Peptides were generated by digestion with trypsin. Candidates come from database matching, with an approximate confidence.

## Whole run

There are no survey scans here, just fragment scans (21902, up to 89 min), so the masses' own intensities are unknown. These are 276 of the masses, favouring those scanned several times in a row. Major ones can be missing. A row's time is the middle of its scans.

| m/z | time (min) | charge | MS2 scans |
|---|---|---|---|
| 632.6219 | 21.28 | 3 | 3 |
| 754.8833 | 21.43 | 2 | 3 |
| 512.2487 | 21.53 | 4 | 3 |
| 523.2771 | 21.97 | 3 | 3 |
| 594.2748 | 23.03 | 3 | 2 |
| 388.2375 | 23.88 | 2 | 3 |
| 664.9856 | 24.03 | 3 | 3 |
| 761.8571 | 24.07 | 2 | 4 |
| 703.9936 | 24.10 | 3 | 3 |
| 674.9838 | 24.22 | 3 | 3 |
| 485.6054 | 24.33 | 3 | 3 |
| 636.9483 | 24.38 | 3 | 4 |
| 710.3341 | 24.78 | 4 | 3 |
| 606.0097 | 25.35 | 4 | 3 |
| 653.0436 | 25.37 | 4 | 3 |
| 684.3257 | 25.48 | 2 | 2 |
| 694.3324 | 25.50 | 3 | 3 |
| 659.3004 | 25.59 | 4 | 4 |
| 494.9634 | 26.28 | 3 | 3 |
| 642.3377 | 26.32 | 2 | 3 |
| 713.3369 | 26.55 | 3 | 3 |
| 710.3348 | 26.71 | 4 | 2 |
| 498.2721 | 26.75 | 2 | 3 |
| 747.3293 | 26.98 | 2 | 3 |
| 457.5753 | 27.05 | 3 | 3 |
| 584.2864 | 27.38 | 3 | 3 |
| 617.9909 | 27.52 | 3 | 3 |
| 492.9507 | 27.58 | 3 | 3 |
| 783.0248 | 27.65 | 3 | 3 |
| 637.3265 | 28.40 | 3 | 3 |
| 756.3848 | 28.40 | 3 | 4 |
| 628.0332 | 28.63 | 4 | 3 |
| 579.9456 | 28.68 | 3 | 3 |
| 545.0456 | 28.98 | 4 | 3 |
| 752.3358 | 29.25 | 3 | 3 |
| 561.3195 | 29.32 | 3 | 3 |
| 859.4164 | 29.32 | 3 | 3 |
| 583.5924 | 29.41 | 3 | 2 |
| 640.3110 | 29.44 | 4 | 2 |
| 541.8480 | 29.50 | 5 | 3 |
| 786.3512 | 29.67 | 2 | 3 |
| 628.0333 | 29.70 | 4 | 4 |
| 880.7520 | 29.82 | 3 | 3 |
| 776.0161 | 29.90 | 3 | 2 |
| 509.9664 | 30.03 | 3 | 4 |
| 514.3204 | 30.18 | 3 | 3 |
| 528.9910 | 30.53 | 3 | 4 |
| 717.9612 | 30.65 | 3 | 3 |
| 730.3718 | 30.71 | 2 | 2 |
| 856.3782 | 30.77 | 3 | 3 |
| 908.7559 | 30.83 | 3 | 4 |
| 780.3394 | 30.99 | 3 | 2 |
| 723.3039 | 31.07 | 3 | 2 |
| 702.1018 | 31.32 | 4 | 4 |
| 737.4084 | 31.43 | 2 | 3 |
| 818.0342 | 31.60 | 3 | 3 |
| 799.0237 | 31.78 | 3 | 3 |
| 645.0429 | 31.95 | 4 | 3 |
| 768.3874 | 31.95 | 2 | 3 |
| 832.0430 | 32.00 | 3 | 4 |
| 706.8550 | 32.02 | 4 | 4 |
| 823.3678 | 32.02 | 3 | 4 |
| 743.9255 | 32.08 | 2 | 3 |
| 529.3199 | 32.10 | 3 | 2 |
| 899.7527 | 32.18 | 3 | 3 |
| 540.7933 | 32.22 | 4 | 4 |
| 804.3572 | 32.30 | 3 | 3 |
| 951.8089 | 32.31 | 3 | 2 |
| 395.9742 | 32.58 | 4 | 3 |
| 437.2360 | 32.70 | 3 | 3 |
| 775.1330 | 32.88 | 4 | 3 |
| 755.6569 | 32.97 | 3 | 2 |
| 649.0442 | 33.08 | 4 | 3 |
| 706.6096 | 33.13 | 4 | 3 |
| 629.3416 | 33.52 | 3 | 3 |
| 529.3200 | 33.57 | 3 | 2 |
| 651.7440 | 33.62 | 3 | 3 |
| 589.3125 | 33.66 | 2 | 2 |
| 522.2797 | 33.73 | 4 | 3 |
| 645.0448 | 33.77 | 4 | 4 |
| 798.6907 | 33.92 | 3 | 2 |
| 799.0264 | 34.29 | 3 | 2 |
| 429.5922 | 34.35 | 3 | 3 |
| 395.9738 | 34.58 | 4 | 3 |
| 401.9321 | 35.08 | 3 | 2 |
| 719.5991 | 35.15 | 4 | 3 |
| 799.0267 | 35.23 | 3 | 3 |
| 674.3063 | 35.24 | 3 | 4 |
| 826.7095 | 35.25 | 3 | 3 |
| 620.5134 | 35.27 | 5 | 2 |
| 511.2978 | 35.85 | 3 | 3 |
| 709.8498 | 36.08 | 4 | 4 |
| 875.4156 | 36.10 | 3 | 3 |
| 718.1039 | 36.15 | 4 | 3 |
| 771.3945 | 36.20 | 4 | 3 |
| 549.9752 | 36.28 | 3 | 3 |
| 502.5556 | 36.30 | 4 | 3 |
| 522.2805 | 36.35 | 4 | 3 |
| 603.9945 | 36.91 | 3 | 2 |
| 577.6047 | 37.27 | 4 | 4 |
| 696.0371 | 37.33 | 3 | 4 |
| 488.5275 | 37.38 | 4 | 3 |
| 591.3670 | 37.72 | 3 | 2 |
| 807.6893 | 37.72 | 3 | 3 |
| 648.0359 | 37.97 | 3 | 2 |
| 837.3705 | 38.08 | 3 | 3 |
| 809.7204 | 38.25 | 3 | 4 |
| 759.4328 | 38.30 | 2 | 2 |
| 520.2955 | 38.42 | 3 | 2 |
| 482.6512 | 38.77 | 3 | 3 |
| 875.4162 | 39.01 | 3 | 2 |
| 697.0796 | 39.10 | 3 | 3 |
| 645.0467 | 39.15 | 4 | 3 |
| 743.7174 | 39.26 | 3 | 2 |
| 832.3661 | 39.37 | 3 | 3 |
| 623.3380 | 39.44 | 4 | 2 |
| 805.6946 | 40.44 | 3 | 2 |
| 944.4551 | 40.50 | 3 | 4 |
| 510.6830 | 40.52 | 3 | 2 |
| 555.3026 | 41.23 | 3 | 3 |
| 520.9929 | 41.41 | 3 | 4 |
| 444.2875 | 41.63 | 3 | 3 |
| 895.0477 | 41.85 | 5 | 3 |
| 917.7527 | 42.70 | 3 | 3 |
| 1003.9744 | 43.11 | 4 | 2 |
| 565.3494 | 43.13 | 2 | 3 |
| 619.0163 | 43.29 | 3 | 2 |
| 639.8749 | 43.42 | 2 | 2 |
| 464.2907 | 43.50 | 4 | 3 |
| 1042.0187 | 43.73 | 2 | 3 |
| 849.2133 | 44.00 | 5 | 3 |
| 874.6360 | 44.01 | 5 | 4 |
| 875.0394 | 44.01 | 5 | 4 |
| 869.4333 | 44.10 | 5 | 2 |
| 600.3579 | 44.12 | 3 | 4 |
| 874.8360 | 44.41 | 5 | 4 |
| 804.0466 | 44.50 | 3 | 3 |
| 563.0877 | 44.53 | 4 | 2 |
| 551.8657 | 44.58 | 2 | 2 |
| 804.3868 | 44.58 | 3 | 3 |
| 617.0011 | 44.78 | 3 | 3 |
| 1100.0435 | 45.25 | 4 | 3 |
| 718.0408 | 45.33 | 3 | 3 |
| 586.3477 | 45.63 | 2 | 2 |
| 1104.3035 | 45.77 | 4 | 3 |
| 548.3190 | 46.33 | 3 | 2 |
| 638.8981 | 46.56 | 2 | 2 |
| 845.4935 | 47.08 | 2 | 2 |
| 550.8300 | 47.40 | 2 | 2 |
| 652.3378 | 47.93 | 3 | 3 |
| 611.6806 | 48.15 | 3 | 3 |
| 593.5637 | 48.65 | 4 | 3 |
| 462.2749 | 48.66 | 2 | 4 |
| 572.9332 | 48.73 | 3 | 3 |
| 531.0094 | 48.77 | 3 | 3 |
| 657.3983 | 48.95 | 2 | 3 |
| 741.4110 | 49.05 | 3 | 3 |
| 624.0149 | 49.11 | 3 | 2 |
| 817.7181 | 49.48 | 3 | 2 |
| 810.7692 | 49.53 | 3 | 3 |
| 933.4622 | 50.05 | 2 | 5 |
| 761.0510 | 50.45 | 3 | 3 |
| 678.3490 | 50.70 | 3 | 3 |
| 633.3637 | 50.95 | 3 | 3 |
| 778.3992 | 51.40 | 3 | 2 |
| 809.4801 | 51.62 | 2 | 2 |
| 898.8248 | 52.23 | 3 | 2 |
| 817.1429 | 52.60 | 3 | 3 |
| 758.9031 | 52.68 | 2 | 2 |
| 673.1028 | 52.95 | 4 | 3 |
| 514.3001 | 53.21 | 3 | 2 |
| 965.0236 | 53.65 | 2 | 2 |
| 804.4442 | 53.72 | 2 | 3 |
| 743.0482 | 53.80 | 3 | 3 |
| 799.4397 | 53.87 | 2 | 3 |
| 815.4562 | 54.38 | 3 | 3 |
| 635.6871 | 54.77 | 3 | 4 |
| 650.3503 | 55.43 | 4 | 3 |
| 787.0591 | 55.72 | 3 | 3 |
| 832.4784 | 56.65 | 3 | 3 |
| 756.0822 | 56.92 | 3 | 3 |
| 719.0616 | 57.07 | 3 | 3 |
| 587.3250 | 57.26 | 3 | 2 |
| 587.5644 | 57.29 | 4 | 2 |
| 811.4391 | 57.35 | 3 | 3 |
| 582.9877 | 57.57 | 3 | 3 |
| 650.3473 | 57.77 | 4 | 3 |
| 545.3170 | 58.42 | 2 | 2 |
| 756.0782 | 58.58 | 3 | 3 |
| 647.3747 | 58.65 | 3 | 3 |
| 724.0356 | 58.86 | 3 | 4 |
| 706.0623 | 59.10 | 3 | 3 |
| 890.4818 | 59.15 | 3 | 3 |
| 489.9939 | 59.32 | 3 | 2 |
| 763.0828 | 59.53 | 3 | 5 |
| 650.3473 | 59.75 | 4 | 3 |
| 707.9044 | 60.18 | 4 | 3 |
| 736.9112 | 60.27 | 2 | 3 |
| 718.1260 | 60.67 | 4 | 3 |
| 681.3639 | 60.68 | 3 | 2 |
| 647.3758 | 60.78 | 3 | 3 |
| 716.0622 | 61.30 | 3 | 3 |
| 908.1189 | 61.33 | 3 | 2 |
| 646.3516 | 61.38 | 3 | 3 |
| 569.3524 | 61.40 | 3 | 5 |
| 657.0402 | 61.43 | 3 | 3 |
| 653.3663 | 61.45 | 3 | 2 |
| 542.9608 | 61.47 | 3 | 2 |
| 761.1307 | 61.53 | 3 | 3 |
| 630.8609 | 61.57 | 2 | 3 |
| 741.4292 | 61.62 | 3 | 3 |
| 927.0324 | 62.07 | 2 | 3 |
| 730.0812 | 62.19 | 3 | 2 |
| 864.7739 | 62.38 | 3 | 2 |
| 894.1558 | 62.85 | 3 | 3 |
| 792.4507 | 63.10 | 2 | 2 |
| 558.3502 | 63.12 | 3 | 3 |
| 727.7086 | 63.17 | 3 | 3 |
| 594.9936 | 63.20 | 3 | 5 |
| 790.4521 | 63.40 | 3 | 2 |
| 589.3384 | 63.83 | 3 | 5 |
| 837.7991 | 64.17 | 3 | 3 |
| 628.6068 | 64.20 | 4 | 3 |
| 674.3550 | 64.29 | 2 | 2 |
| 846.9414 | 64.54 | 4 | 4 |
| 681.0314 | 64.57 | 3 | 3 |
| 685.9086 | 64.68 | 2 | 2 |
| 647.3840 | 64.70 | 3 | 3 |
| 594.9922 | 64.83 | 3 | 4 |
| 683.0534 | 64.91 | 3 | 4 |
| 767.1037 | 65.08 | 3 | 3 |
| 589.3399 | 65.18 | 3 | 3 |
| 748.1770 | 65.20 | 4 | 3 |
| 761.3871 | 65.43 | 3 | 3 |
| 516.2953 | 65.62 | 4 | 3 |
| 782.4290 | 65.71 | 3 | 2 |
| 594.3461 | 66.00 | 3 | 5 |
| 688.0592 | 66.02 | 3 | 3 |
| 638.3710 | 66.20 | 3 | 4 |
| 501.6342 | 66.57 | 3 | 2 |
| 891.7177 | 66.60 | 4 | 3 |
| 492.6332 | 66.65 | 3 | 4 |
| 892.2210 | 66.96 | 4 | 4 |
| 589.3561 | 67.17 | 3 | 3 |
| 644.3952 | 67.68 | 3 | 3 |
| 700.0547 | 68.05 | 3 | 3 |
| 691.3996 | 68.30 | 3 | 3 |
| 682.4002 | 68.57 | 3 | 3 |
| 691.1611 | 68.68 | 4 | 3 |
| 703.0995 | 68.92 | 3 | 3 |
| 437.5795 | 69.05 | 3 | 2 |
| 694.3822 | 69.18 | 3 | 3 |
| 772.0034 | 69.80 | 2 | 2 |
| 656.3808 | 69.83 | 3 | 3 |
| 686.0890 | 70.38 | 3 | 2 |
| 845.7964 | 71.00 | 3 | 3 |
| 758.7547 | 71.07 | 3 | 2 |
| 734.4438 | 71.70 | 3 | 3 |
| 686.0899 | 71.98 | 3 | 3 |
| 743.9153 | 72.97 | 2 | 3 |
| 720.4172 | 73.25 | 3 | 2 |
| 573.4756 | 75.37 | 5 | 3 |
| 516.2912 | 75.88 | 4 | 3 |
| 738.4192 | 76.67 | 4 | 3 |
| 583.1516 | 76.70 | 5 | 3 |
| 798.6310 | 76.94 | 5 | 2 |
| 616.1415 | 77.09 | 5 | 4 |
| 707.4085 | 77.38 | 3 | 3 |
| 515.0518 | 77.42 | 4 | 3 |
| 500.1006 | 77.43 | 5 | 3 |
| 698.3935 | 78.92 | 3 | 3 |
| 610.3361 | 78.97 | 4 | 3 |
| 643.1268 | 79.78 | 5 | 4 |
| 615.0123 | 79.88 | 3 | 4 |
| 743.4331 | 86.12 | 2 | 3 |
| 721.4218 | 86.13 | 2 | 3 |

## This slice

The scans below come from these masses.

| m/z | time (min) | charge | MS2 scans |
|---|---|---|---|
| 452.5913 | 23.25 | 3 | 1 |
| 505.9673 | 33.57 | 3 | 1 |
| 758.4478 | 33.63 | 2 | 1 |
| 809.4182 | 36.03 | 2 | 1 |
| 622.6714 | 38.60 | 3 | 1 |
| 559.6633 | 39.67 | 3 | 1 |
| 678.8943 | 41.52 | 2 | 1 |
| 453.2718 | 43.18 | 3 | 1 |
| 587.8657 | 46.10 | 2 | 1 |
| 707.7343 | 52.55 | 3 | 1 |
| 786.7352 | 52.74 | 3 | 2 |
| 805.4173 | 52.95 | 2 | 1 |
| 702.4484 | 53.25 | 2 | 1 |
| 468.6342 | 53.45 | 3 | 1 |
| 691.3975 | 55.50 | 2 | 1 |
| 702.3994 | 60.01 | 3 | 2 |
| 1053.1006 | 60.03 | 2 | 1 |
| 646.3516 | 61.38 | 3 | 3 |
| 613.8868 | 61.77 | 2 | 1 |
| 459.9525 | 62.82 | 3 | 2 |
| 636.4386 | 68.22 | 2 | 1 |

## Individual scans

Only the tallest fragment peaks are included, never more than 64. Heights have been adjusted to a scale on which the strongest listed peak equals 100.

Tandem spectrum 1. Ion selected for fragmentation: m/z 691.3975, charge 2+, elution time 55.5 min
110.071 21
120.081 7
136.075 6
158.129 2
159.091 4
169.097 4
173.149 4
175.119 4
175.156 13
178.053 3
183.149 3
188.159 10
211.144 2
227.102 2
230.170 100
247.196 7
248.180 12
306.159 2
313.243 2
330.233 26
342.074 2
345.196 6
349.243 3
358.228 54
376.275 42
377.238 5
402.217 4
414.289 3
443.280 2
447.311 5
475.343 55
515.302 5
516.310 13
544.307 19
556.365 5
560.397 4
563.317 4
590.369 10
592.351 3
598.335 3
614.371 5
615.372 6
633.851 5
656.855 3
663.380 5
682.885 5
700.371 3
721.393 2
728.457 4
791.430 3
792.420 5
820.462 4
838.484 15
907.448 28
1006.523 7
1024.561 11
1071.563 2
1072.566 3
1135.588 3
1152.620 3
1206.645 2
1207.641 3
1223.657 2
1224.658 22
Explained peaks:
- 376.275: y(1) +K[+229.1629]
- 475.343: y(2) +V
- 590.369: y(3) +D
- 838.484: y(5) +FT
- 1024.561: y(6) +W
- 358.228: b(1) +[+229.1629]-Q
- 544.307: b(2) +W
- 792.420: b(4) +FT
- 907.448: b(5) +D
- 1006.523: b(6) +V
- 330.233: a(1)
- 516.310: a(2)
- 663.380: a(3)
- 682.885: prec-NH3²⁺
- 120.081: imm(F)
- 159.091: imm(W)
- 230.170: whole tag
Sequence: [+229.1629]-QWFTDVK[+229.1629]
Assignment confidence: 0.90

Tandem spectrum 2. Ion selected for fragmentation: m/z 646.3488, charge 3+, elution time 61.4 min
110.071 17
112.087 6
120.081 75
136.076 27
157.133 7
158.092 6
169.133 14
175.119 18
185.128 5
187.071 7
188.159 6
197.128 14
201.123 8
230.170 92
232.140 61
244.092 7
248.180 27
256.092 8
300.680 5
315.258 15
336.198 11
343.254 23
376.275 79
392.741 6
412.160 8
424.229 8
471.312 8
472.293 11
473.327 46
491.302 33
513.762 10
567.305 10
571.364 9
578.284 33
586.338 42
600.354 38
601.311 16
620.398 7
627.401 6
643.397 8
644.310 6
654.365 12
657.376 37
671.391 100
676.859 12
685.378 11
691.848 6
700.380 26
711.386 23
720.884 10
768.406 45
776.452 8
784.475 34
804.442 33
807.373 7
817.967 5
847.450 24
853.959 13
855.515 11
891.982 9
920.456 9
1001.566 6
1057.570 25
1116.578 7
Explained peaks:
- 175.119: y(1) +R
- 232.140: y(2) +G
- 567.305: y(10)²⁺
- 343.254: b(1) +[+229.1629]-L
- 471.312: b(2) +Q
- 586.338: b(3) +D
- 657.376: b(4) +A
- 804.442: b(5) +F
- 158.092: y(1)-NH3
- 644.310: y(6)-NH3
- 807.373: y(7)-NH3
- 920.456: y(8)-NH3
- 1116.578: y(10)-NH3
- 315.258: a(1)
- 776.452: a(5)
- 112.087: imm(R-NH3)
- 120.081: imm(F)
- 136.076: imm(Y)
- 230.170: whole tag
Sequence: [+229.1629]-LQDAFPVLYTGRDGR
Assignment confidence: 0.90

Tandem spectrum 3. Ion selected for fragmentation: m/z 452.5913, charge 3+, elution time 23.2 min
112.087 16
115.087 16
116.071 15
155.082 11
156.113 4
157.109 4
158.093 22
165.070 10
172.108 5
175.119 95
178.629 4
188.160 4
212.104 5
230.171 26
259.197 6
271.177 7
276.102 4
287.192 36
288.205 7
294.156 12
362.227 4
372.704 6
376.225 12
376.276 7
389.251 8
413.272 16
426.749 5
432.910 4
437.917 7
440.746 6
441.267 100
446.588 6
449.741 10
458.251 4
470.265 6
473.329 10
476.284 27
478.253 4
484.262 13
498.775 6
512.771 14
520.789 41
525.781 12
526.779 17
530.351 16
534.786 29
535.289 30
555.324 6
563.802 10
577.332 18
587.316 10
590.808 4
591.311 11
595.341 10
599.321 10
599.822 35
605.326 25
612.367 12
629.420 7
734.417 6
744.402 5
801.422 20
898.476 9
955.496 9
Explained peaks:
- 175.119: y(1) +R
- 288.205: y(2) +I
- 389.251: y(3) +T
- 476.284: y(4) +S
- 605.326: y(5) +E
- 458.251: y(8)²⁺ +PGR
- 535.289: y(10)²⁺ +PG
- 287.192: b(1) +[+229.1629]-G
- 441.267: b(3) +PG
- 595.341: b(5) +PG
- 376.225: b(6)²⁺ +R
- 440.746: b(7)²⁺ +E
- 484.262: b(8)²⁺ +S
- 534.786: b(9)²⁺ +T
- 157.109: y(1)-H2O
- 158.093: y(1)-NH3
- 271.177: y(2)-NH3
- 587.316: y(5)-H2O
- 744.402: y(6)-NH3
- 372.704: y(6)-NH3²⁺
- 801.422: y(7)-NH3
- 898.476: y(8)-NH3
- 449.741: y(8)-NH3²⁺
- 955.496: y(9)-NH3
- 478.253: y(9)-NH3²⁺
- 526.779: y(10)-NH3²⁺
- 577.332: b(5)-H2O
- 734.417: b(6)-NH3
- 525.781: b(9)-H2O²⁺
- 259.197: a(1)
- 413.272: a(3)
- 446.588: prec-H2O³⁺
- 155.082: internal-PG
- 212.104: internal-GPG
- 112.087: imm(R-NH3)
- 230.171: whole tag
Sequence: [+229.1629]-GPGPGRESTIR
Assignment confidence: 0.99

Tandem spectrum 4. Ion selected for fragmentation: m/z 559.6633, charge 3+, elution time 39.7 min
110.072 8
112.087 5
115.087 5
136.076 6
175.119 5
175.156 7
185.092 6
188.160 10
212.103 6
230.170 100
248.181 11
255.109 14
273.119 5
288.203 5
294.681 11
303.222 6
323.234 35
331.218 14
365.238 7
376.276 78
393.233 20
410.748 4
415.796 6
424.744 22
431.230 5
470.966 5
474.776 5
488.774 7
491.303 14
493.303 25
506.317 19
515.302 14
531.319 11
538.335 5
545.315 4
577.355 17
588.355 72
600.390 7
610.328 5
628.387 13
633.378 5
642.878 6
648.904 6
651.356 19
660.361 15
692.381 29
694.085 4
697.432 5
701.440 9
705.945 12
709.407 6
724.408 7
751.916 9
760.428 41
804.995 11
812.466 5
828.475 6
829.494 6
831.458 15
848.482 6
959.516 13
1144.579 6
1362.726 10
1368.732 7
Explained peaks:
- 376.276: y(1) +K[+229.1629]
- 491.303: y(2) +D
- 588.355: y(3) +P
- 294.681: y(3)²⁺
- 701.440: y(4) +L
- 829.494: y(5) +Q
- 493.303: y(6)²⁺ +R
- 642.878: y(9)²⁺ +IAD
- 393.233: b(1) +[+229.1629]-Y
- 506.317: b(2) +I
- 577.355: b(3) +A
- 692.381: b(4) +D
- 848.482: b(5) +R
- 424.744: b(5)²⁺
- 488.774: b(6)²⁺ +Q
- 545.315: b(7)²⁺ +L
- 651.356: b(9)²⁺ +PD
- 812.466: y(5)-NH3
- 831.458: b(5)-NH3
- 959.516: b(6)-NH3
- 365.238: a(1)
- 112.087: imm(R-NH3)
- 136.076: imm(Y)
- 230.170: whole tag
Sequence: [+229.1629]-YIADRQLPDK[+229.1629]
Assignment confidence: 0.99

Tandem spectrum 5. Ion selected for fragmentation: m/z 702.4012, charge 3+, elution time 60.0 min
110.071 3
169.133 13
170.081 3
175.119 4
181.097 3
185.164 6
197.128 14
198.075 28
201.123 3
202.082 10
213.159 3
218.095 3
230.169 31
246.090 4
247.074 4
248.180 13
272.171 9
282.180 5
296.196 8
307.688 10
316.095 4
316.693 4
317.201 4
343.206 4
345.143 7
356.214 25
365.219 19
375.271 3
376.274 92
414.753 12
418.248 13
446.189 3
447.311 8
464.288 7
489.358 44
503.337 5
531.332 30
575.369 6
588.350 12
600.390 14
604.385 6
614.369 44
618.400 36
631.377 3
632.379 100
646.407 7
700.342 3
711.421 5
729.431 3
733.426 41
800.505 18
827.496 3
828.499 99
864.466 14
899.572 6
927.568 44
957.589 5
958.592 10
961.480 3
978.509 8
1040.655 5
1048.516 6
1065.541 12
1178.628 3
Explained peaks:
- 376.274: y(1) +K[+229.1629]
- 489.358: y(2) +I
- 618.400: y(3) +E
- 733.426: y(4) +D
- 864.466: y(5) +M
- 978.509: y(6) +N
- 1065.541: y(7) +S
- 1178.628: y(8) +I
- 317.201: b(1) +[+229.1629]-S
- 418.248: b(2) +T
- 531.332: b(3) +L
- 632.379: b(4) +T
- 729.431: b(5) +P
- 828.499: b(6) +V
- 927.568: b(7) +V
- 1040.655: b(8) +I
- 600.390: y(3)-H2O
- 961.480: y(6)-NH3
- 1048.516: y(7)-NH3
- 614.369: b(4)-H2O
- 711.421: b(5)-H2O
- 503.337: a(3)
- 604.385: a(4)
- 800.505: a(6)
- 899.572: a(7)
- 169.133: internal-PV-CO
- 185.164: internal-VI-CO
- 197.128: internal-PV
- 201.123: internal-IS
- 202.082: internal-SN
- 213.159: internal-VI
- 218.095: internal-NM-CO
- 246.090: internal-NM
- 247.074: internal-MD
- 296.196: internal-PVV
- 230.169: whole tag
Sequence: [+229.1629]-STLTPVVISNMDEIK[+229.1629]
Assignment confidence: 0.99

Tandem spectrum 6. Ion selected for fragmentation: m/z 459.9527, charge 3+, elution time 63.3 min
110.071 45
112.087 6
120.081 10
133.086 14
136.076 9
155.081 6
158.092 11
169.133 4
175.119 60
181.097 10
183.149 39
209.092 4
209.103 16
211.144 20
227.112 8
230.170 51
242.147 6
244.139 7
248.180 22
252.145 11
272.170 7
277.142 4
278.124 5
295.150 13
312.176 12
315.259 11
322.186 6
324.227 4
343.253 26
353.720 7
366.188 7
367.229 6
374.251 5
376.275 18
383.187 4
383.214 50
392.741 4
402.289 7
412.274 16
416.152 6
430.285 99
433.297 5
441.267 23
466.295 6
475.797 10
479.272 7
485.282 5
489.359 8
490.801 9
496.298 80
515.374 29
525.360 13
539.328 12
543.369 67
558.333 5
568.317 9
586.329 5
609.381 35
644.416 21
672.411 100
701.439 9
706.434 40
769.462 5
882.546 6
Explained peaks:
- 175.119: y(1) +R
- 312.176: y(2) +H
- 383.214: y(3) +A
- 496.298: y(4) +I
- 609.381: y(5) +L
- 706.434: y(6) +P
- 353.720: y(6)²⁺
- 343.253: b(1) +[+229.1629]-L
- 430.285: b(2) +S
- 543.369: b(3) +L
- 672.411: b(4) +E
- 769.462: b(5) +P
- 882.546: b(6) +L
- 158.092: y(1)-NH3
- 295.150: y(2)-NH3
- 366.188: y(3)-NH3
- 479.272: y(4)-NH3
- 412.274: b(2)-H2O
- 525.360: b(3)-H2O
- 315.259: a(1)
- 402.289: a(2)
- 515.374: a(3)
- 644.416: a(4)
- 183.149: internal-PL-CO
- 209.103: internal-AH
- 211.144: internal-PL
- 322.186: internal-IAH
- 324.227: internal-PLI
- 110.071: imm(H)
- 112.087: imm(R-NH3)
- 230.170: whole tag
Sequence: [+229.1629]-LSLEPLIAHR
Assignment confidence: 0.99

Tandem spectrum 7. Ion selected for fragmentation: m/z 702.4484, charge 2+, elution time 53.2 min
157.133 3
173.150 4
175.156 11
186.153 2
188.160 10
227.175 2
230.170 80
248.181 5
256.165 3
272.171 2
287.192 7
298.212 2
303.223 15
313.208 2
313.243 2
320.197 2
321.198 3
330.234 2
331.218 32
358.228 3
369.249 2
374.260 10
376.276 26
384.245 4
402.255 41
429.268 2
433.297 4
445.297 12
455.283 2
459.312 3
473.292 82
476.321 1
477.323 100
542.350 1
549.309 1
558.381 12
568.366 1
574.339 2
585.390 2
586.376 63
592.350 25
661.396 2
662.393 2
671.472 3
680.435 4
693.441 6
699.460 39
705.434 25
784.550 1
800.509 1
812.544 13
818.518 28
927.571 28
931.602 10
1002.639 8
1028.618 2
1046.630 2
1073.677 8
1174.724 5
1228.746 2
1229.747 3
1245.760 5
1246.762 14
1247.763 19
Explained peaks:
- 376.276: y(1) +K[+229.1629]
- 477.323: y(2) +T
- 592.350: y(3) +D
- 705.434: y(4) +L
- 818.518: y(5) +L
- 931.602: y(6) +I
- 1002.639: y(7) +A
- 1073.677: y(8) +A
- 331.218: b(1) +[+229.1629]-T
- 402.255: b(2) +A
- 473.292: b(3) +A
- 586.376: b(4) +I
- 699.460: b(5) +L
- 812.544: b(6) +L
- 927.571: b(7) +D
- 1028.618: b(8) +T
- 459.312: y(2)-H2O
- 574.339: y(3)-H2O
- 800.509: y(5)-H2O
- 384.245: b(2)-H2O
- 455.283: b(3)-H2O
- 568.366: b(4)-H2O
- 303.223: a(1)
- 374.260: a(2)
- 445.297: a(3)
- 558.381: a(4)
- 784.550: a(6)
- 693.441: prec-H2O²⁺
- 227.175: internal-IL
- 256.165: internal-AAI
- 298.212: internal-AIL
- 369.249: internal-AAIL
- 230.170: whole tag
Sequence: [+229.1629]-TAAILLDTK[+229.1629]
Assignment confidence: 0.99

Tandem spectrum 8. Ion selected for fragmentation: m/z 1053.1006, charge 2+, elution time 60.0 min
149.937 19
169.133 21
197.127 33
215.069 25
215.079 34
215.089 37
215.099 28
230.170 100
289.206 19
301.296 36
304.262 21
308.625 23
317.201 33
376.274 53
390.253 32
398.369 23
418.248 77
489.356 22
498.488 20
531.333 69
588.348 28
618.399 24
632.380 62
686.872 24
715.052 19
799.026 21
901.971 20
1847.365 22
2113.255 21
Same neutral mass as scan 5, at another charge and at about the same time. Shared peaks include that scan's b(1), b(2), b(3), b(4), y(1), y(2) and y(3).
Explained peaks:
- 376.274: y(1) +K[+229.1629]
- 489.356: y(2) +I
- 618.399: y(3) +E
- 317.201: b(1) +[+229.1629]-S
- 418.248: b(2) +T
- 531.333: b(3) +L
- 632.380: b(4) +T
- 289.206: a(1)
- 390.253: a(2)
- 169.133: internal-PV-CO
- 197.127: internal-PV
- 230.170: whole tag
Sequence: [+229.1629]-STLTPVVISNMDEIK[+229.1629]
Assignment confidence: 0.99

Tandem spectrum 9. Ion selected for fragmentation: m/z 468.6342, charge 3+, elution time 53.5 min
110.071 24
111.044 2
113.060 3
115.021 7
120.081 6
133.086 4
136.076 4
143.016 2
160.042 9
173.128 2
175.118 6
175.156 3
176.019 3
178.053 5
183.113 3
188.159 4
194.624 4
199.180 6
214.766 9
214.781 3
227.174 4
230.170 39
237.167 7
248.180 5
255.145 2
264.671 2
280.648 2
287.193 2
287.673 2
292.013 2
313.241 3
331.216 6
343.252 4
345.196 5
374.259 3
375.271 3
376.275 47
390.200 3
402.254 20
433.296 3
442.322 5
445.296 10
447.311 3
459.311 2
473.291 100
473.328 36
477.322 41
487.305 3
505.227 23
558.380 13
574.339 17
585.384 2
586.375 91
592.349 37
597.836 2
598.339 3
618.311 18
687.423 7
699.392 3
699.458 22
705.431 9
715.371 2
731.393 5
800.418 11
The same neutral mass as scan 7, in a different charge state and at about the same time. Shared peaks include scan 7's b(2), b(3), b(4), b(5), y(1), y(2), y(3) and y(4).
Explained peaks:
- 376.275: y(1) +K[+229.1629]
- 477.322: y(2) +T
- 592.349: y(3) +D
- 705.431: y(4) +L
- 331.216: b(1) +[+229.1629]-T
- 402.254: b(2) +A
- 473.291: b(3) +A
- 586.375: b(4) +I
- 699.458: b(5) +L
- 459.311: y(2)-H2O
- 574.339: y(3)-H2O
- 287.673: y(3)-H2O²⁺
- 687.423: y(4)-H2O
- 374.259: a(2)
- 445.296: a(3)
- 558.380: a(4)
- 199.180: internal-IL-CO
- 227.174: internal-IL
- 230.170: whole tag
Sequence: [+229.1629]-TAAILLDTK[+229.1629]
Assignment confidence: 0.99

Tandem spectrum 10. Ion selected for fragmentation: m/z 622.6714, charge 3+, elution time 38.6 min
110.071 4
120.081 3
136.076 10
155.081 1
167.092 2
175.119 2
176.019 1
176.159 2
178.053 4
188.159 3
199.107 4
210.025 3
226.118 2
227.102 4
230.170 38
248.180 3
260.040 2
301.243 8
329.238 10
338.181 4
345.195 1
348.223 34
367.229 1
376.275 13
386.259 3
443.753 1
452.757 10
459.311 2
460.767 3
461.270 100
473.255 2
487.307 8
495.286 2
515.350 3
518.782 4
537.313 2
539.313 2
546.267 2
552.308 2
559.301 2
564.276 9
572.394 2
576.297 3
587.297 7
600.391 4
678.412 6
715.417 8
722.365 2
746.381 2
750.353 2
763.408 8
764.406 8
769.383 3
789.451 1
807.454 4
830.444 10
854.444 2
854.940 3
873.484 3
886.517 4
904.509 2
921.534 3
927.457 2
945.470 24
Explained peaks:
- 376.275: y(1) +K[+229.1629]
- 348.223: y(3)²⁺ +YR
- 921.534: y(5) +PE
- 461.270: y(5)²⁺
- 518.782: y(6)²⁺ +D
- 576.297: y(7)²⁺ +D
- 769.383: y(11)²⁺
- 329.238: b(1) +[+229.1629]-V
- 386.259: b(2) +G
- 487.307: b(3) +T
- 600.391: b(4) +I
- 715.417: b(5) +D
- 830.444: b(6) +D
- 945.470: b(7) +D
- 515.350: y(2)-NH3
- 678.412: y(3)-NH3
- 807.454: y(4)-NH3
- 904.509: y(5)-NH3
- 452.757: y(5)-NH3²⁺
- 927.457: b(7)-H2O
- 301.243: a(1)
- 459.311: a(3)
- 572.394: a(4)
- 199.107: internal-PE-CO
- 227.102: internal-PE
- 546.267: internal-PEYR
- 136.076: imm(Y)
- 230.170: whole tag
Sequence: [+229.1629]-VGTIDDDPEYRK[+229.1629]
Assignment confidence: 0.99

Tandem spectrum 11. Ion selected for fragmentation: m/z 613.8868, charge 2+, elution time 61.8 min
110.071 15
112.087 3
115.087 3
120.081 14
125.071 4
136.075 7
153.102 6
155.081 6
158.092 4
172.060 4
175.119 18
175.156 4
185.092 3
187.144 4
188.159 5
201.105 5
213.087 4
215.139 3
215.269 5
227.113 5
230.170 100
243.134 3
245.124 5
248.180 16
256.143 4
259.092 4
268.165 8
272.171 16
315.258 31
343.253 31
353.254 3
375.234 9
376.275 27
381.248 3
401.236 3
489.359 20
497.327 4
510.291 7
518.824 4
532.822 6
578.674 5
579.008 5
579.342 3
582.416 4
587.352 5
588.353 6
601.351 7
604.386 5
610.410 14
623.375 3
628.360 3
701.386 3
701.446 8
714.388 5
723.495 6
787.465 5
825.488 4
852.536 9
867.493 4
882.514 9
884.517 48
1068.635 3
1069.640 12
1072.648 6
Explained peaks:
- 175.119: y(1) +R
- 375.234: y(3) +LS
- 787.465: y(7)
- 884.517: y(8) +P
- 343.253: b(1) +[+229.1629]-L
- 497.327: b(3) +PG
- 610.410: b(4) +I
- 723.495: b(5) +L
- 852.536: b(6) +E
- 158.092: y(1)-NH3
- 245.124: y(2)-NH3
- 867.493: y(8)-NH3
- 315.258: a(1)
- 582.416: a(4)
- 268.165: internal-PGI
- 381.248: internal-PGIL
- 510.291: internal-PGILE
- 623.375: internal-PGILEL
- 112.087: imm(R-NH3)
- 230.170: whole tag
Sequence: [+229.1629]-LPGILELSR
Assignment confidence: 0.99

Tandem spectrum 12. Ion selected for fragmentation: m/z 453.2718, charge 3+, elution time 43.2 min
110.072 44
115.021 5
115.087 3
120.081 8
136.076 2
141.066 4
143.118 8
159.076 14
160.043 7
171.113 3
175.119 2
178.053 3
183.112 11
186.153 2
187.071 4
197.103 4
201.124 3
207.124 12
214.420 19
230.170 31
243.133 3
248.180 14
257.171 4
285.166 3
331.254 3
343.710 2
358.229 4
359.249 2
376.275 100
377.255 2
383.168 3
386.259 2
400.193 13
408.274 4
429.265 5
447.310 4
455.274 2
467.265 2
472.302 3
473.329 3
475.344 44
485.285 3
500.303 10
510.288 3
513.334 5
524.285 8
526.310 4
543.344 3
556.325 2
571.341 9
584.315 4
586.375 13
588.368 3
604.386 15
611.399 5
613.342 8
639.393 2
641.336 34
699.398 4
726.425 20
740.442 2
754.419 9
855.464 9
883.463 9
Explained peaks:
- 376.275: y(1) +K[+229.1629]
- 475.344: y(2) +V
- 604.386: y(3) +E
- 586.375: y(9)²⁺
- 187.071: b(2) +DA
- 400.193: b(4) +GR
- 584.315: b(6) +IA
- 641.336: b(7) +G
- 754.419: b(8) +L
- 883.463: b(9) +E
- 359.249: y(1)-NH3
- 383.168: b(4)-NH3
- 159.076: a(2)
- 613.342: a(7)
- 726.425: a(8)
- 855.464: a(9)
- 143.118: internal-GL-CO
- 171.113: internal-GL
- 243.133: internal-LE
- 285.166: internal-AGR
- 230.170: whole tag
Sequence: DAGRIAGLEVK[+229.1629]
Assignment confidence: 0.99

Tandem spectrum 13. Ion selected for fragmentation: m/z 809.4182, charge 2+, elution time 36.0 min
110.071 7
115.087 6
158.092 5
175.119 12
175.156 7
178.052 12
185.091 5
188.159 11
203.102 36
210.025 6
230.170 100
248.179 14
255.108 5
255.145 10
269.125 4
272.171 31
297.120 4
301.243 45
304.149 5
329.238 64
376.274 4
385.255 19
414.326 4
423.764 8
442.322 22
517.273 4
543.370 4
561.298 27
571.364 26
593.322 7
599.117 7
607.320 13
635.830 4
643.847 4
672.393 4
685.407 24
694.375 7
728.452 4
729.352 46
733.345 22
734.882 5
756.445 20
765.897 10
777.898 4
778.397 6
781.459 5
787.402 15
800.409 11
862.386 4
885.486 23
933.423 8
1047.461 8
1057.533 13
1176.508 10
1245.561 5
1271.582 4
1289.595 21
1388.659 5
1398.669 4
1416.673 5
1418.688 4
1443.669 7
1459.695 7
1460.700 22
Explained peaks:
- 203.102: y(2) +PS
- 304.149: y(3) +T
- 561.298: y(5) +RT
- 733.345: y(7) +GD
- 862.386: y(8) +E
- 933.423: y(9) +A
- 1047.461: y(10) +N
- 1176.508: y(11) +E
- 1289.595: y(12) +L
- 329.238: b(1) +[+229.1629]-V
- 442.322: b(2) +L
- 571.364: b(3) +E
- 685.407: b(4) +N
- 756.445: b(5) +A
- 885.486: b(6) +E
- 1057.533: b(8) +GD
- 607.320: b(9)²⁺ +R
- 185.091: y(2)-H2O
- 1271.582: y(12)-H2O
- 301.243: a(1)
- 414.326: a(2)
- 543.370: a(3)
- 728.452: a(5)
- 800.409: prec-H2O²⁺
- 230.170: whole tag
Sequence: [+229.1629]-VLENAEGDRTTPS
Assignment confidence: 0.99

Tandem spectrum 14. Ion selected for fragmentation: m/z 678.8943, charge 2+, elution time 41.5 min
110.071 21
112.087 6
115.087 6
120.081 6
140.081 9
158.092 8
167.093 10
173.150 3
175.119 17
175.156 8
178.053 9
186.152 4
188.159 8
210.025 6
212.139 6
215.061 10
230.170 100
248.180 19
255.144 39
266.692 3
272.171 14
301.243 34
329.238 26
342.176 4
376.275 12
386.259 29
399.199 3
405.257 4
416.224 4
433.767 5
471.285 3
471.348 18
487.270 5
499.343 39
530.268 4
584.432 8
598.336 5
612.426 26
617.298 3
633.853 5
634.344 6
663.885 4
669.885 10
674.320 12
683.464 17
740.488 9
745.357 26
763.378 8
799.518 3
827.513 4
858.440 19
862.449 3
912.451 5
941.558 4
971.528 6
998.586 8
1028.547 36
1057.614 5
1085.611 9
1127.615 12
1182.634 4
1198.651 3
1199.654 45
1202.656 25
Explained peaks:
- 175.119: y(1) +R
- 272.171: y(2) +P
- 416.224: y(4) +GS
- 530.268: y(6) +GG
- 617.298: y(7) +S
- 674.320: y(8) +G
- 745.357: y(9) +A
- 858.440: y(10) +I
- 971.528: y(11) +L
- 1028.547: y(12) +G
- 329.238: b(1) +[+229.1629]-V
- 386.259: b(2) +G
- 499.343: b(3) +L
- 612.426: b(4) +I
- 683.464: b(5) +A
- 740.488: b(6) +G
- 827.513: b(7) +S
- 941.558: b(9) +GG
- 998.586: b(10) +G
- 1085.611: b(11) +S
- 158.092: y(1)-NH3
- 255.144: y(2)-NH3
- 342.176: y(3)-NH3
- 399.199: y(4)-NH3
- 301.243: a(1)
- 471.348: a(3)
- 584.432: a(4)
- 799.518: a(7)
- 1057.614: a(11)
- 669.885: prec-H2O²⁺
- 112.087: imm(R-NH3)
- 230.170: whole tag
Sequence: [+229.1629]-VGLIAGSGGGSPR
Assignment confidence: 0.99

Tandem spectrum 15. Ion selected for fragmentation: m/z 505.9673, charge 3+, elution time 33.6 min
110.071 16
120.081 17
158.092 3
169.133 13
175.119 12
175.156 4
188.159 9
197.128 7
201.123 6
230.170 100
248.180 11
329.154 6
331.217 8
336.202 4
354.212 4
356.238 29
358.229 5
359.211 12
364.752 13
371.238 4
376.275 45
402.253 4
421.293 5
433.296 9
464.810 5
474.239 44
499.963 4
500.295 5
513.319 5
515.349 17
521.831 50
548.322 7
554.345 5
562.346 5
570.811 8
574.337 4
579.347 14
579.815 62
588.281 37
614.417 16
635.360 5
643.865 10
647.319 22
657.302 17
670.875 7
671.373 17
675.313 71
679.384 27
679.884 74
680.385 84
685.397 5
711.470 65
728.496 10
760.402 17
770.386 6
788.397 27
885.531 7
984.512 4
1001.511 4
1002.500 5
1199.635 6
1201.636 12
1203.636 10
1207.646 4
Explained peaks:
- 376.275: y(1) +K[+229.1629]
- 728.496: y(4) +PVR
- 364.752: y(4)²⁺
- 421.293: y(5)²⁺ +L
- 464.810: y(6)²⁺ +S
- 521.831: y(7)²⁺ +N
- 579.347: y(8)²⁺ +D
- 359.211: b(1) +[+229.1629]-E
- 474.239: b(2) +D
- 588.281: b(3) +N
- 675.313: b(4) +S
- 788.397: b(5) +L
- 984.512: b(7) +PV
- 570.811: b(8)²⁺ +R
- 515.349: y(2)-NH3
- 614.417: y(3)-NH3
- 711.470: y(4)-NH3
- 356.238: y(4)-NH3²⁺
- 513.319: y(7)-NH3²⁺
- 657.302: b(4)-H2O
- 770.386: b(5)-H2O
- 331.217: a(1)
- 647.319: a(4)
- 760.402: a(5)
- 499.963: prec-H2O³⁺
- 500.295: prec-NH3³⁺
- 169.133: internal-PV-CO
- 197.128: internal-PV
- 201.123: internal-SL
- 230.170: whole tag
Sequence: [+229.1629]-EDNSLPVRK[+229.1629]
Assignment confidence: 0.99

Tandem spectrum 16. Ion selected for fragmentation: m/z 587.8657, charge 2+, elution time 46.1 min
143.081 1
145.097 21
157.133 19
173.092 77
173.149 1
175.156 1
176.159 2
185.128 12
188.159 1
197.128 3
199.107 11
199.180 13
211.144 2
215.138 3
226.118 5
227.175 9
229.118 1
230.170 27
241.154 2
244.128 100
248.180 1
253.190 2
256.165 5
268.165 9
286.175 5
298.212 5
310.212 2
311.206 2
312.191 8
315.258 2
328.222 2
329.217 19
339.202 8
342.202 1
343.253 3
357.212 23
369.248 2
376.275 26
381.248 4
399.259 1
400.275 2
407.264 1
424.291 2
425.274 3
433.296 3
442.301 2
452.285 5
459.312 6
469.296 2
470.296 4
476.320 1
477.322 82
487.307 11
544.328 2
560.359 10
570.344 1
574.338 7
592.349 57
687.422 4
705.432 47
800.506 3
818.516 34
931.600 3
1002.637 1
Against scan 9, this peptide measures about 229.16 Da lighter. Recurring here: that scan's y(1), y(2), y(3) and y(4). Moved by the same mass: that scan's b(2) to 173.092, b(3) to 244.128, b(4) to 357.212, b(5) to 470.296.
Explained peaks:
- 376.275: y(1) +K[+229.1629]
- 477.322: y(2) +T
- 592.349: y(3) +D
- 705.432: y(4) +L
- 818.516: y(5) +L
- 931.600: y(6) +I
- 1002.637: y(7) +A
- 173.092: b(2) +TA
- 244.128: b(3) +A
- 357.212: b(4) +I
- 470.296: b(5) +L
- 459.312: y(2)-H2O
- 574.338: y(3)-H2O
- 687.422: y(4)-H2O
- 800.506: y(5)-H2O
- 226.118: b(3)-H2O
- 339.202: b(4)-H2O
- 452.285: b(5)-H2O
- 145.097: a(2)
- 329.217: a(4)
- 442.301: a(5)
- 143.081: internal-AA
- 157.133: internal-AI-CO
- 185.128: internal-AI
- 199.180: internal-IL-CO
- 227.175: internal-IL
- 229.118: internal-LD
- 256.165: internal-AAI
- 298.212: internal-AIL
- 342.202: internal-LLD
- 369.248: internal-AAIL
- 230.170: whole tag
Sequence: TAAILLDTK[+229.1629]
Assignment confidence: 0.99

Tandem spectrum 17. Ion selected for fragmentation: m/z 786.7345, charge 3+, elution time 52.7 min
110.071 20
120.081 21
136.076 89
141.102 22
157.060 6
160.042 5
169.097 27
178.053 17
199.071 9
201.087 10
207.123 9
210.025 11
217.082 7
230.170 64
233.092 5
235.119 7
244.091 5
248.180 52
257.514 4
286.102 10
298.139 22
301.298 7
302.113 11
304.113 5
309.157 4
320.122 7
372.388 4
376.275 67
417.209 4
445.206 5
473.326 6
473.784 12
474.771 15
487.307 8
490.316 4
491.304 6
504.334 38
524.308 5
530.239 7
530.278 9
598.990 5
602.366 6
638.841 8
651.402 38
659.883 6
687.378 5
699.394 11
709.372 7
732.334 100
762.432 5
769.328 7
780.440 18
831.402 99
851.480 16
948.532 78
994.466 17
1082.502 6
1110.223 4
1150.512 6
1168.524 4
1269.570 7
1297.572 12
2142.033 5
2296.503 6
Explained peaks:
- 376.275: y(1) +K[+229.1629]
- 504.334: y(2) +Q
- 651.402: y(3) +F
- 780.440: y(4) +E
- 851.480: y(5) +A
- 948.532: y(6) +P
- 474.771: y(6)²⁺
- 530.278: b(3) +[+229.1629]-GNE
- 732.334: b(5) +SD
- 831.402: b(6) +V
- 994.466: b(7) +Y
- 1168.524: b(9) +SS
- 1297.572: b(10) +E
- 487.307: y(2)-NH3
- 762.432: y(4)-H2O
- 1150.512: b(9)-H2O
- 1269.570: a(10)
- 141.102: internal-PA-CO
- 169.097: internal-PA
- 199.071: internal-ES-H2O
- 201.087: internal-AE
- 217.082: internal-ES
- 244.091: internal-NE
- 286.102: internal-SSE-H2O
- 298.139: internal-PAE
- 304.113: internal-SSE
- 445.206: internal-PAEF
- 120.081: imm(F)
- 136.076: imm(Y)
- 230.170: whole tag
Sequence: [+229.1629]-GNESDVYSSEIPAEFQK[+229.1629]
Assignment confidence: 0.99

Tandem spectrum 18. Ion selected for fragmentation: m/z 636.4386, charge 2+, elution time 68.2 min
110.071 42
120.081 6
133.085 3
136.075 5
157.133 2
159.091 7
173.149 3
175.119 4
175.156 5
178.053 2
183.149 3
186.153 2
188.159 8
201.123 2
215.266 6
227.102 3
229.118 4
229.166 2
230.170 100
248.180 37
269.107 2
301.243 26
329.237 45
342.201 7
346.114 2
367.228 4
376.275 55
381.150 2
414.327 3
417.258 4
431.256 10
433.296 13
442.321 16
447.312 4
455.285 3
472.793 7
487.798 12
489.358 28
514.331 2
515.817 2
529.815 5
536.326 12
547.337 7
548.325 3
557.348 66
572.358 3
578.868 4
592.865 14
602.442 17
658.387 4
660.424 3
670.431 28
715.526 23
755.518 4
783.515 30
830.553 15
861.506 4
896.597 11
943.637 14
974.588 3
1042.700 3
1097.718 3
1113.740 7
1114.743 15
Explained peaks:
- 376.275: y(1) +K[+229.1629]
- 489.358: y(2) +I
- 602.442: y(3) +L
- 715.526: y(4) +L
- 830.553: y(5) +D
- 943.637: y(6) +I
- 329.237: b(1) +[+229.1629]-V
- 442.321: b(2) +I
- 557.348: b(3) +D
- 670.431: b(4) +L
- 783.515: b(5) +L
- 896.597: b(6) +I
- 301.243: a(1)
- 414.327: a(2)
- 755.518: a(5)
- 201.123: internal-ID-CO
- 229.118: internal-ID
- 342.201: internal-IDL
- 455.285: internal-IDLL
- 230.170: whole tag
Sequence: [+229.1629]-VIDLLIK[+229.1629]
Assignment confidence: 0.99

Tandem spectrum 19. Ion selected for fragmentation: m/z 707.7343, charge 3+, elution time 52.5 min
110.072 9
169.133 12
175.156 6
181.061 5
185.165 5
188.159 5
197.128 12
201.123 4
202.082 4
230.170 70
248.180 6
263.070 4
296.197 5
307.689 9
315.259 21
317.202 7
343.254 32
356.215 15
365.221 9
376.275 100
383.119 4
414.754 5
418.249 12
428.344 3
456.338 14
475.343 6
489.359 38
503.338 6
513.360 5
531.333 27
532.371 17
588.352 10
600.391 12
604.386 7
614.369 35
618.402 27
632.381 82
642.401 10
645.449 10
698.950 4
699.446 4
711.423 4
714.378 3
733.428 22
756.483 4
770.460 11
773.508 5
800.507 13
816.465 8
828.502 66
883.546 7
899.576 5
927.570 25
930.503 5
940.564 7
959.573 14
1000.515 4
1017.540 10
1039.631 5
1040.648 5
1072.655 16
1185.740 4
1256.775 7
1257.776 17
Compared with scan 8, the neutral mass is about 15.99 Da heavier. Shared peaks include that scan's b(1), b(2), b(3), b(4), y(1), y(2) and y(3).
Explained peaks:
- 376.275: y(1) +K[+229.1629]
- 489.359: y(2) +I
- 618.402: y(3) +E
- 733.428: y(4) +D
- 317.202: b(1) +[+229.1629]-S
- 418.249: b(2) +T
- 531.333: b(3) +L
- 632.381: b(4) +T
- 828.502: b(6) +PV
- 927.570: b(7) +V
- 1040.648: b(8) +I
- 600.391: y(3)-H2O
- 816.465: y(5)-CH4SO
- 930.503: y(6)-CH4SO
- 1017.540: y(7)-CH4SO
- 614.369: b(4)-H2O
- 711.423: b(5)-H2O
- 503.338: a(3)
- 604.386: a(4)
- 800.507: a(6)
- 899.576: a(7)
- 169.133: internal-PV-CO
- 197.128: internal-PV
- 201.123: internal-IS
- 202.082: internal-SN
- 263.070: internal-M[+15.9949]D
- 296.197: internal-PVV
- 230.170: whole tag
Sequence: [+229.1629]-STLTPVVISNM[+15.9949]DEIK[+229.1629]
Assignment confidence: 0.99
Probably co-isolated: [+229.1629]-IIGEQLGVK[+229.1629]/2 at m/z 707.96, with b(2) 456.338, y(2) 475.343, b(3) 513.360, b(4) 642.401, y(4) 645.449, b(5) 770.460, y(5) 773.508, b(6) 883.546, b(7) 940.564, y(7) 959.573, b(8) 1039.631, y(8) 1072.655

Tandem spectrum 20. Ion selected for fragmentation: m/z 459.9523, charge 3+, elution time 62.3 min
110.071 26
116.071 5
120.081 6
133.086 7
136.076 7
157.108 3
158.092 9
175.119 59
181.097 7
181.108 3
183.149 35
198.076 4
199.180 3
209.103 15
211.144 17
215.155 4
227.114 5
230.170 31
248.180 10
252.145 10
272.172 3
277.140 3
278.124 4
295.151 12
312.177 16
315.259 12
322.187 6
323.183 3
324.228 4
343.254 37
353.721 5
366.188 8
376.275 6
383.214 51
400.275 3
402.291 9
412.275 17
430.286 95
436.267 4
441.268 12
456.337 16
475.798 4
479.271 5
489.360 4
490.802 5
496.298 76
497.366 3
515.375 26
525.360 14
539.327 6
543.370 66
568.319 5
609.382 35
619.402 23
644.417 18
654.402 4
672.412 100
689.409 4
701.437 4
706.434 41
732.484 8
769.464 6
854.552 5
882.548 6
Same precursor as scan 6. Shared peaks include that scan's b(6), y(1), y(2), y(3), y(4), y(5), y(6) and y(6)²⁺.
Explained peaks:
- 175.119: y(1) +R
- 312.177: y(2) +H
- 383.214: y(3) +A
- 496.298: y(4) +I
- 609.382: y(5) +L
- 706.434: y(6) +P
- 353.721: y(6)²⁺
- 343.254: b(1) +[+229.1629]-L
- 430.286: b(2) +S
- 543.370: b(3) +L
- 672.412: b(4) +E
- 769.464: b(5) +P
- 882.548: b(6) +L
- 157.108: y(1)-H2O
- 158.092: y(1)-NH3
- 295.151: y(2)-NH3
- 366.188: y(3)-NH3
- 479.271: y(4)-NH3
- 689.409: y(6)-NH3
- 412.275: b(2)-H2O
- 525.360: b(3)-H2O
- 654.402: b(4)-H2O
- 315.259: a(1)
- 402.291: a(2)
- 515.375: a(3)
- 644.417: a(4)
- 854.552: a(6)
- 181.108: internal-AH-CO
- 183.149: internal-PL-CO
- 209.103: internal-AH
- 211.144: internal-PL
- 322.187: internal-IAH
- 324.228: internal-PLI
- 110.071: imm(H)
- 230.170: whole tag
Sequence: [+229.1629]-LSLEPLIAHR
Assignment confidence: 0.99

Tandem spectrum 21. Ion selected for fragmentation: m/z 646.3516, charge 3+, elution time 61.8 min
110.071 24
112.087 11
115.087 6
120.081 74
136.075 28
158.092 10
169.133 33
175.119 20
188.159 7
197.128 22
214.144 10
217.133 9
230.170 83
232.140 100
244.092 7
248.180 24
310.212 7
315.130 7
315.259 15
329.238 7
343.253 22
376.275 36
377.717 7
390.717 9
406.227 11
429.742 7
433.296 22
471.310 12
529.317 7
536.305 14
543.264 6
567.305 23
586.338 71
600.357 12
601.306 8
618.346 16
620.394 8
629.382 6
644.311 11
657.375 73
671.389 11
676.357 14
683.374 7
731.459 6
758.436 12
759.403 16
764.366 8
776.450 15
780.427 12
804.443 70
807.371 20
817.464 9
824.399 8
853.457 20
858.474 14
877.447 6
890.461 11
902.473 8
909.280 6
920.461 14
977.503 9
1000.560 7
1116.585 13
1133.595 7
The same precursor as scan 2 and at about the same time. Recurring here: that scan's b(1), b(2), b(3), b(4), b(5), y(1), y(2) and y(10)²⁺.
Explained peaks:
- 175.119: y(1) +R
- 232.140: y(2) +G
- 824.399: y(7)
- 1133.595: y(10) +PVL
- 567.305: y(10)²⁺
- 676.357: y(12)²⁺ +AF
- 343.253: b(1) +[+229.1629]-L
- 471.310: b(2) +Q
- 586.338: b(3) +D
- 657.375: b(4) +A
- 804.443: b(5) +F
- 1000.560: b(7) +PV
- 853.457: b(13)²⁺
- 158.092: y(1)-NH3
- 543.264: y(5)-NH3
- 644.311: y(6)-NH3
- 807.371: y(7)-NH3
- 920.461: y(8)-NH3
- 1116.585: y(10)-NH3
- 315.259: a(1)
- 629.382: a(4)
- 776.450: a(5)
- 169.133: internal-PV-CO
- 197.128: internal-PV
- 244.092: internal-QD
- 310.212: internal-PVL
- 315.130: internal-QDA
- 112.087: imm(R-NH3)
- 120.081: imm(F)
- 136.075: imm(Y)
- 230.170: whole tag
Sequence: [+229.1629]-LQDAFPVLYTGRDGR
Assignment confidence: 0.99

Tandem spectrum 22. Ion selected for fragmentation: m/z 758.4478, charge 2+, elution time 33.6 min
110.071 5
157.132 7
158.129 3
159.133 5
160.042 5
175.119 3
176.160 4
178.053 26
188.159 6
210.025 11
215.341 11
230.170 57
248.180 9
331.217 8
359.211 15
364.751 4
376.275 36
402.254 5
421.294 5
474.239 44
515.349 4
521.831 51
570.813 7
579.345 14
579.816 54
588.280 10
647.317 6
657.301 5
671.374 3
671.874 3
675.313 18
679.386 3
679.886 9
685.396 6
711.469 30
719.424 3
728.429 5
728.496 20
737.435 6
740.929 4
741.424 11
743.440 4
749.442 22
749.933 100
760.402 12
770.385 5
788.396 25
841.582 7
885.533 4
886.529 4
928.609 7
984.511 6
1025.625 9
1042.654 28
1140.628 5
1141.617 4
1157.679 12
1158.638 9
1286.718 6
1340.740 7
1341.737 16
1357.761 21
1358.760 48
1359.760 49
Same neutral mass as scan 15, at another charge and at about the same time. The peaks in common include scan 15's b(7), b(8)²⁺, y(1), y(4), y(4)²⁺, y(5)²⁺, y(7)²⁺ and y(8)²⁺.
Explained peaks:
- 376.275: y(1) +K[+229.1629]
- 728.496: y(4) +PVR
- 364.751: y(4)²⁺
- 841.582: y(5) +L
- 421.294: y(5)²⁺
- 928.609: y(6) +S
- 1042.654: y(7) +N
- 521.831: y(7)²⁺
- 1157.679: y(8) +D
- 579.345: y(8)²⁺
- 359.211: b(1) +[+229.1629]-E
- 474.239: b(2) +D
- 588.280: b(3) +N
- 675.313: b(4) +S
- 788.396: b(5) +L
- 984.511: b(7) +PV
- 1140.628: b(8) +R
- 570.813: b(8)²⁺
- 515.349: y(2)-NH3
- 711.469: y(4)-NH3
- 1025.625: y(7)-NH3
- 657.301: b(4)-H2O
- 770.385: b(5)-H2O
- 331.217: a(1)
- 647.317: a(4)
- 760.402: a(5)
- 749.442: prec-H2O²⁺
- 749.933: prec-NH3²⁺
- 230.170: whole tag
Sequence: [+229.1629]-EDNSLPVRK[+229.1629]
Assignment confidence: 0.99

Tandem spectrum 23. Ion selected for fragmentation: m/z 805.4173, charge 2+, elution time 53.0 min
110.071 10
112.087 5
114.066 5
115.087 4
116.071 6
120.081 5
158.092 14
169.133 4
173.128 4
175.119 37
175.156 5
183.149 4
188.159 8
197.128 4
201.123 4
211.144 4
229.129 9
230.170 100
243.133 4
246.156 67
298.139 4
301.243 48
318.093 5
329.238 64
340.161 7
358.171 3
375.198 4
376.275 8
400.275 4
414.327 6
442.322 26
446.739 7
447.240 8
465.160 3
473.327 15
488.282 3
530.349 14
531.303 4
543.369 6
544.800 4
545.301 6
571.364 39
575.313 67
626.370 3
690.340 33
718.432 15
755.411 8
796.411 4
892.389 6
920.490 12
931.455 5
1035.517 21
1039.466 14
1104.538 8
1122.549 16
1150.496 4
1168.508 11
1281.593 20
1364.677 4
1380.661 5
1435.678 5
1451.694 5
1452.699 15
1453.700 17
Explained peaks:
- 175.119: y(1) +R
- 246.156: y(2) +A
- 375.198: y(3) +E
- 488.282: y(4) +I
- 575.313: y(5) +S
- 690.340: y(6) +D
- 1039.466: y(9) +FSD
- 1168.508: y(10) +E
- 1281.593: y(11) +I
- 329.238: b(1) +[+229.1629]-V
- 442.322: b(2) +I
- 571.364: b(3) +E
- 718.432: b(4) +F
- 920.490: b(6) +SD
- 1035.517: b(7) +D
- 1122.549: b(8) +S
- 1364.677: b(10) +IE
- 158.092: y(1)-NH3
- 229.129: y(2)-NH3
- 358.171: y(3)-NH3
- 1150.496: y(10)-H2O
- 1104.538: b(8)-H2O
- 301.243: a(1)
- 414.327: a(2)
- 543.369: a(3)
- 796.411: prec-H2O²⁺
- 173.128: internal-SI-CO
- 201.123: internal-SI
- 243.133: internal-IE
- 318.093: internal-SDD
- 465.160: internal-FSDD
- 112.087: imm(R-NH3)
- 120.081: imm(F)
- 230.170: whole tag
Sequence: [+229.1629]-VIEFSDDSIEAR
Assignment confidence: 0.99

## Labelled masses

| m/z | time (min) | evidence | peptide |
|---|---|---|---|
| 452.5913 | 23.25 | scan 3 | [+229.1629]-GPGPGRESTIR |
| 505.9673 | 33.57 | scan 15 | [+229.1629]-EDNSLPVRK[+229.1629] |
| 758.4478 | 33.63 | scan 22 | [+229.1629]-EDNSLPVRK[+229.1629] |
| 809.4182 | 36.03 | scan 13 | [+229.1629]-VLENAEGDRTTPS |
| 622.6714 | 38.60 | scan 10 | [+229.1629]-VGTIDDDPEYRK[+229.1629] |
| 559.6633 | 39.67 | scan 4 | [+229.1629]-YIADRQLPDK[+229.1629] |
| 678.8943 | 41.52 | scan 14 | [+229.1629]-VGLIAGSGGGSPR |
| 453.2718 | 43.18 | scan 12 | DAGRIAGLEVK[+229.1629] |
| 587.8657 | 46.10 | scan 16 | TAAILLDTK[+229.1629] |
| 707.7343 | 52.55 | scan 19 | [+229.1629]-STLTPVVISNM[+15.9949]DEIK[+229.1629] |
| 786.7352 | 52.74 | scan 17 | [+229.1629]-GNESDVYSSEIPAEFQK[+229.1629] |
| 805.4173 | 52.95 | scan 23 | [+229.1629]-VIEFSDDSIEAR |
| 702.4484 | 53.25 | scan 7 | [+229.1629]-TAAILLDTK[+229.1629] |
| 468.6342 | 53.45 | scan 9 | [+229.1629]-TAAILLDTK[+229.1629] |
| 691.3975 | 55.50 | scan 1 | [+229.1629]-QWFTDVK[+229.1629] |
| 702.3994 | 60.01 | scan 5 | [+229.1629]-STLTPVVISNMDEIK[+229.1629] |
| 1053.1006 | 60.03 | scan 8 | [+229.1629]-STLTPVVISNMDEIK[+229.1629] |
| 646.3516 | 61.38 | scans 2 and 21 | [+229.1629]-LQDAFPVLYTGRDGR |
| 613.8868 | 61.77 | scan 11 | [+229.1629]-LPGILELSR |
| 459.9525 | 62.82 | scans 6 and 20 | [+229.1629]-LSLEPLIAHR |
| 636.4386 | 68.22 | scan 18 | [+229.1629]-VIDLLIK[+229.1629] |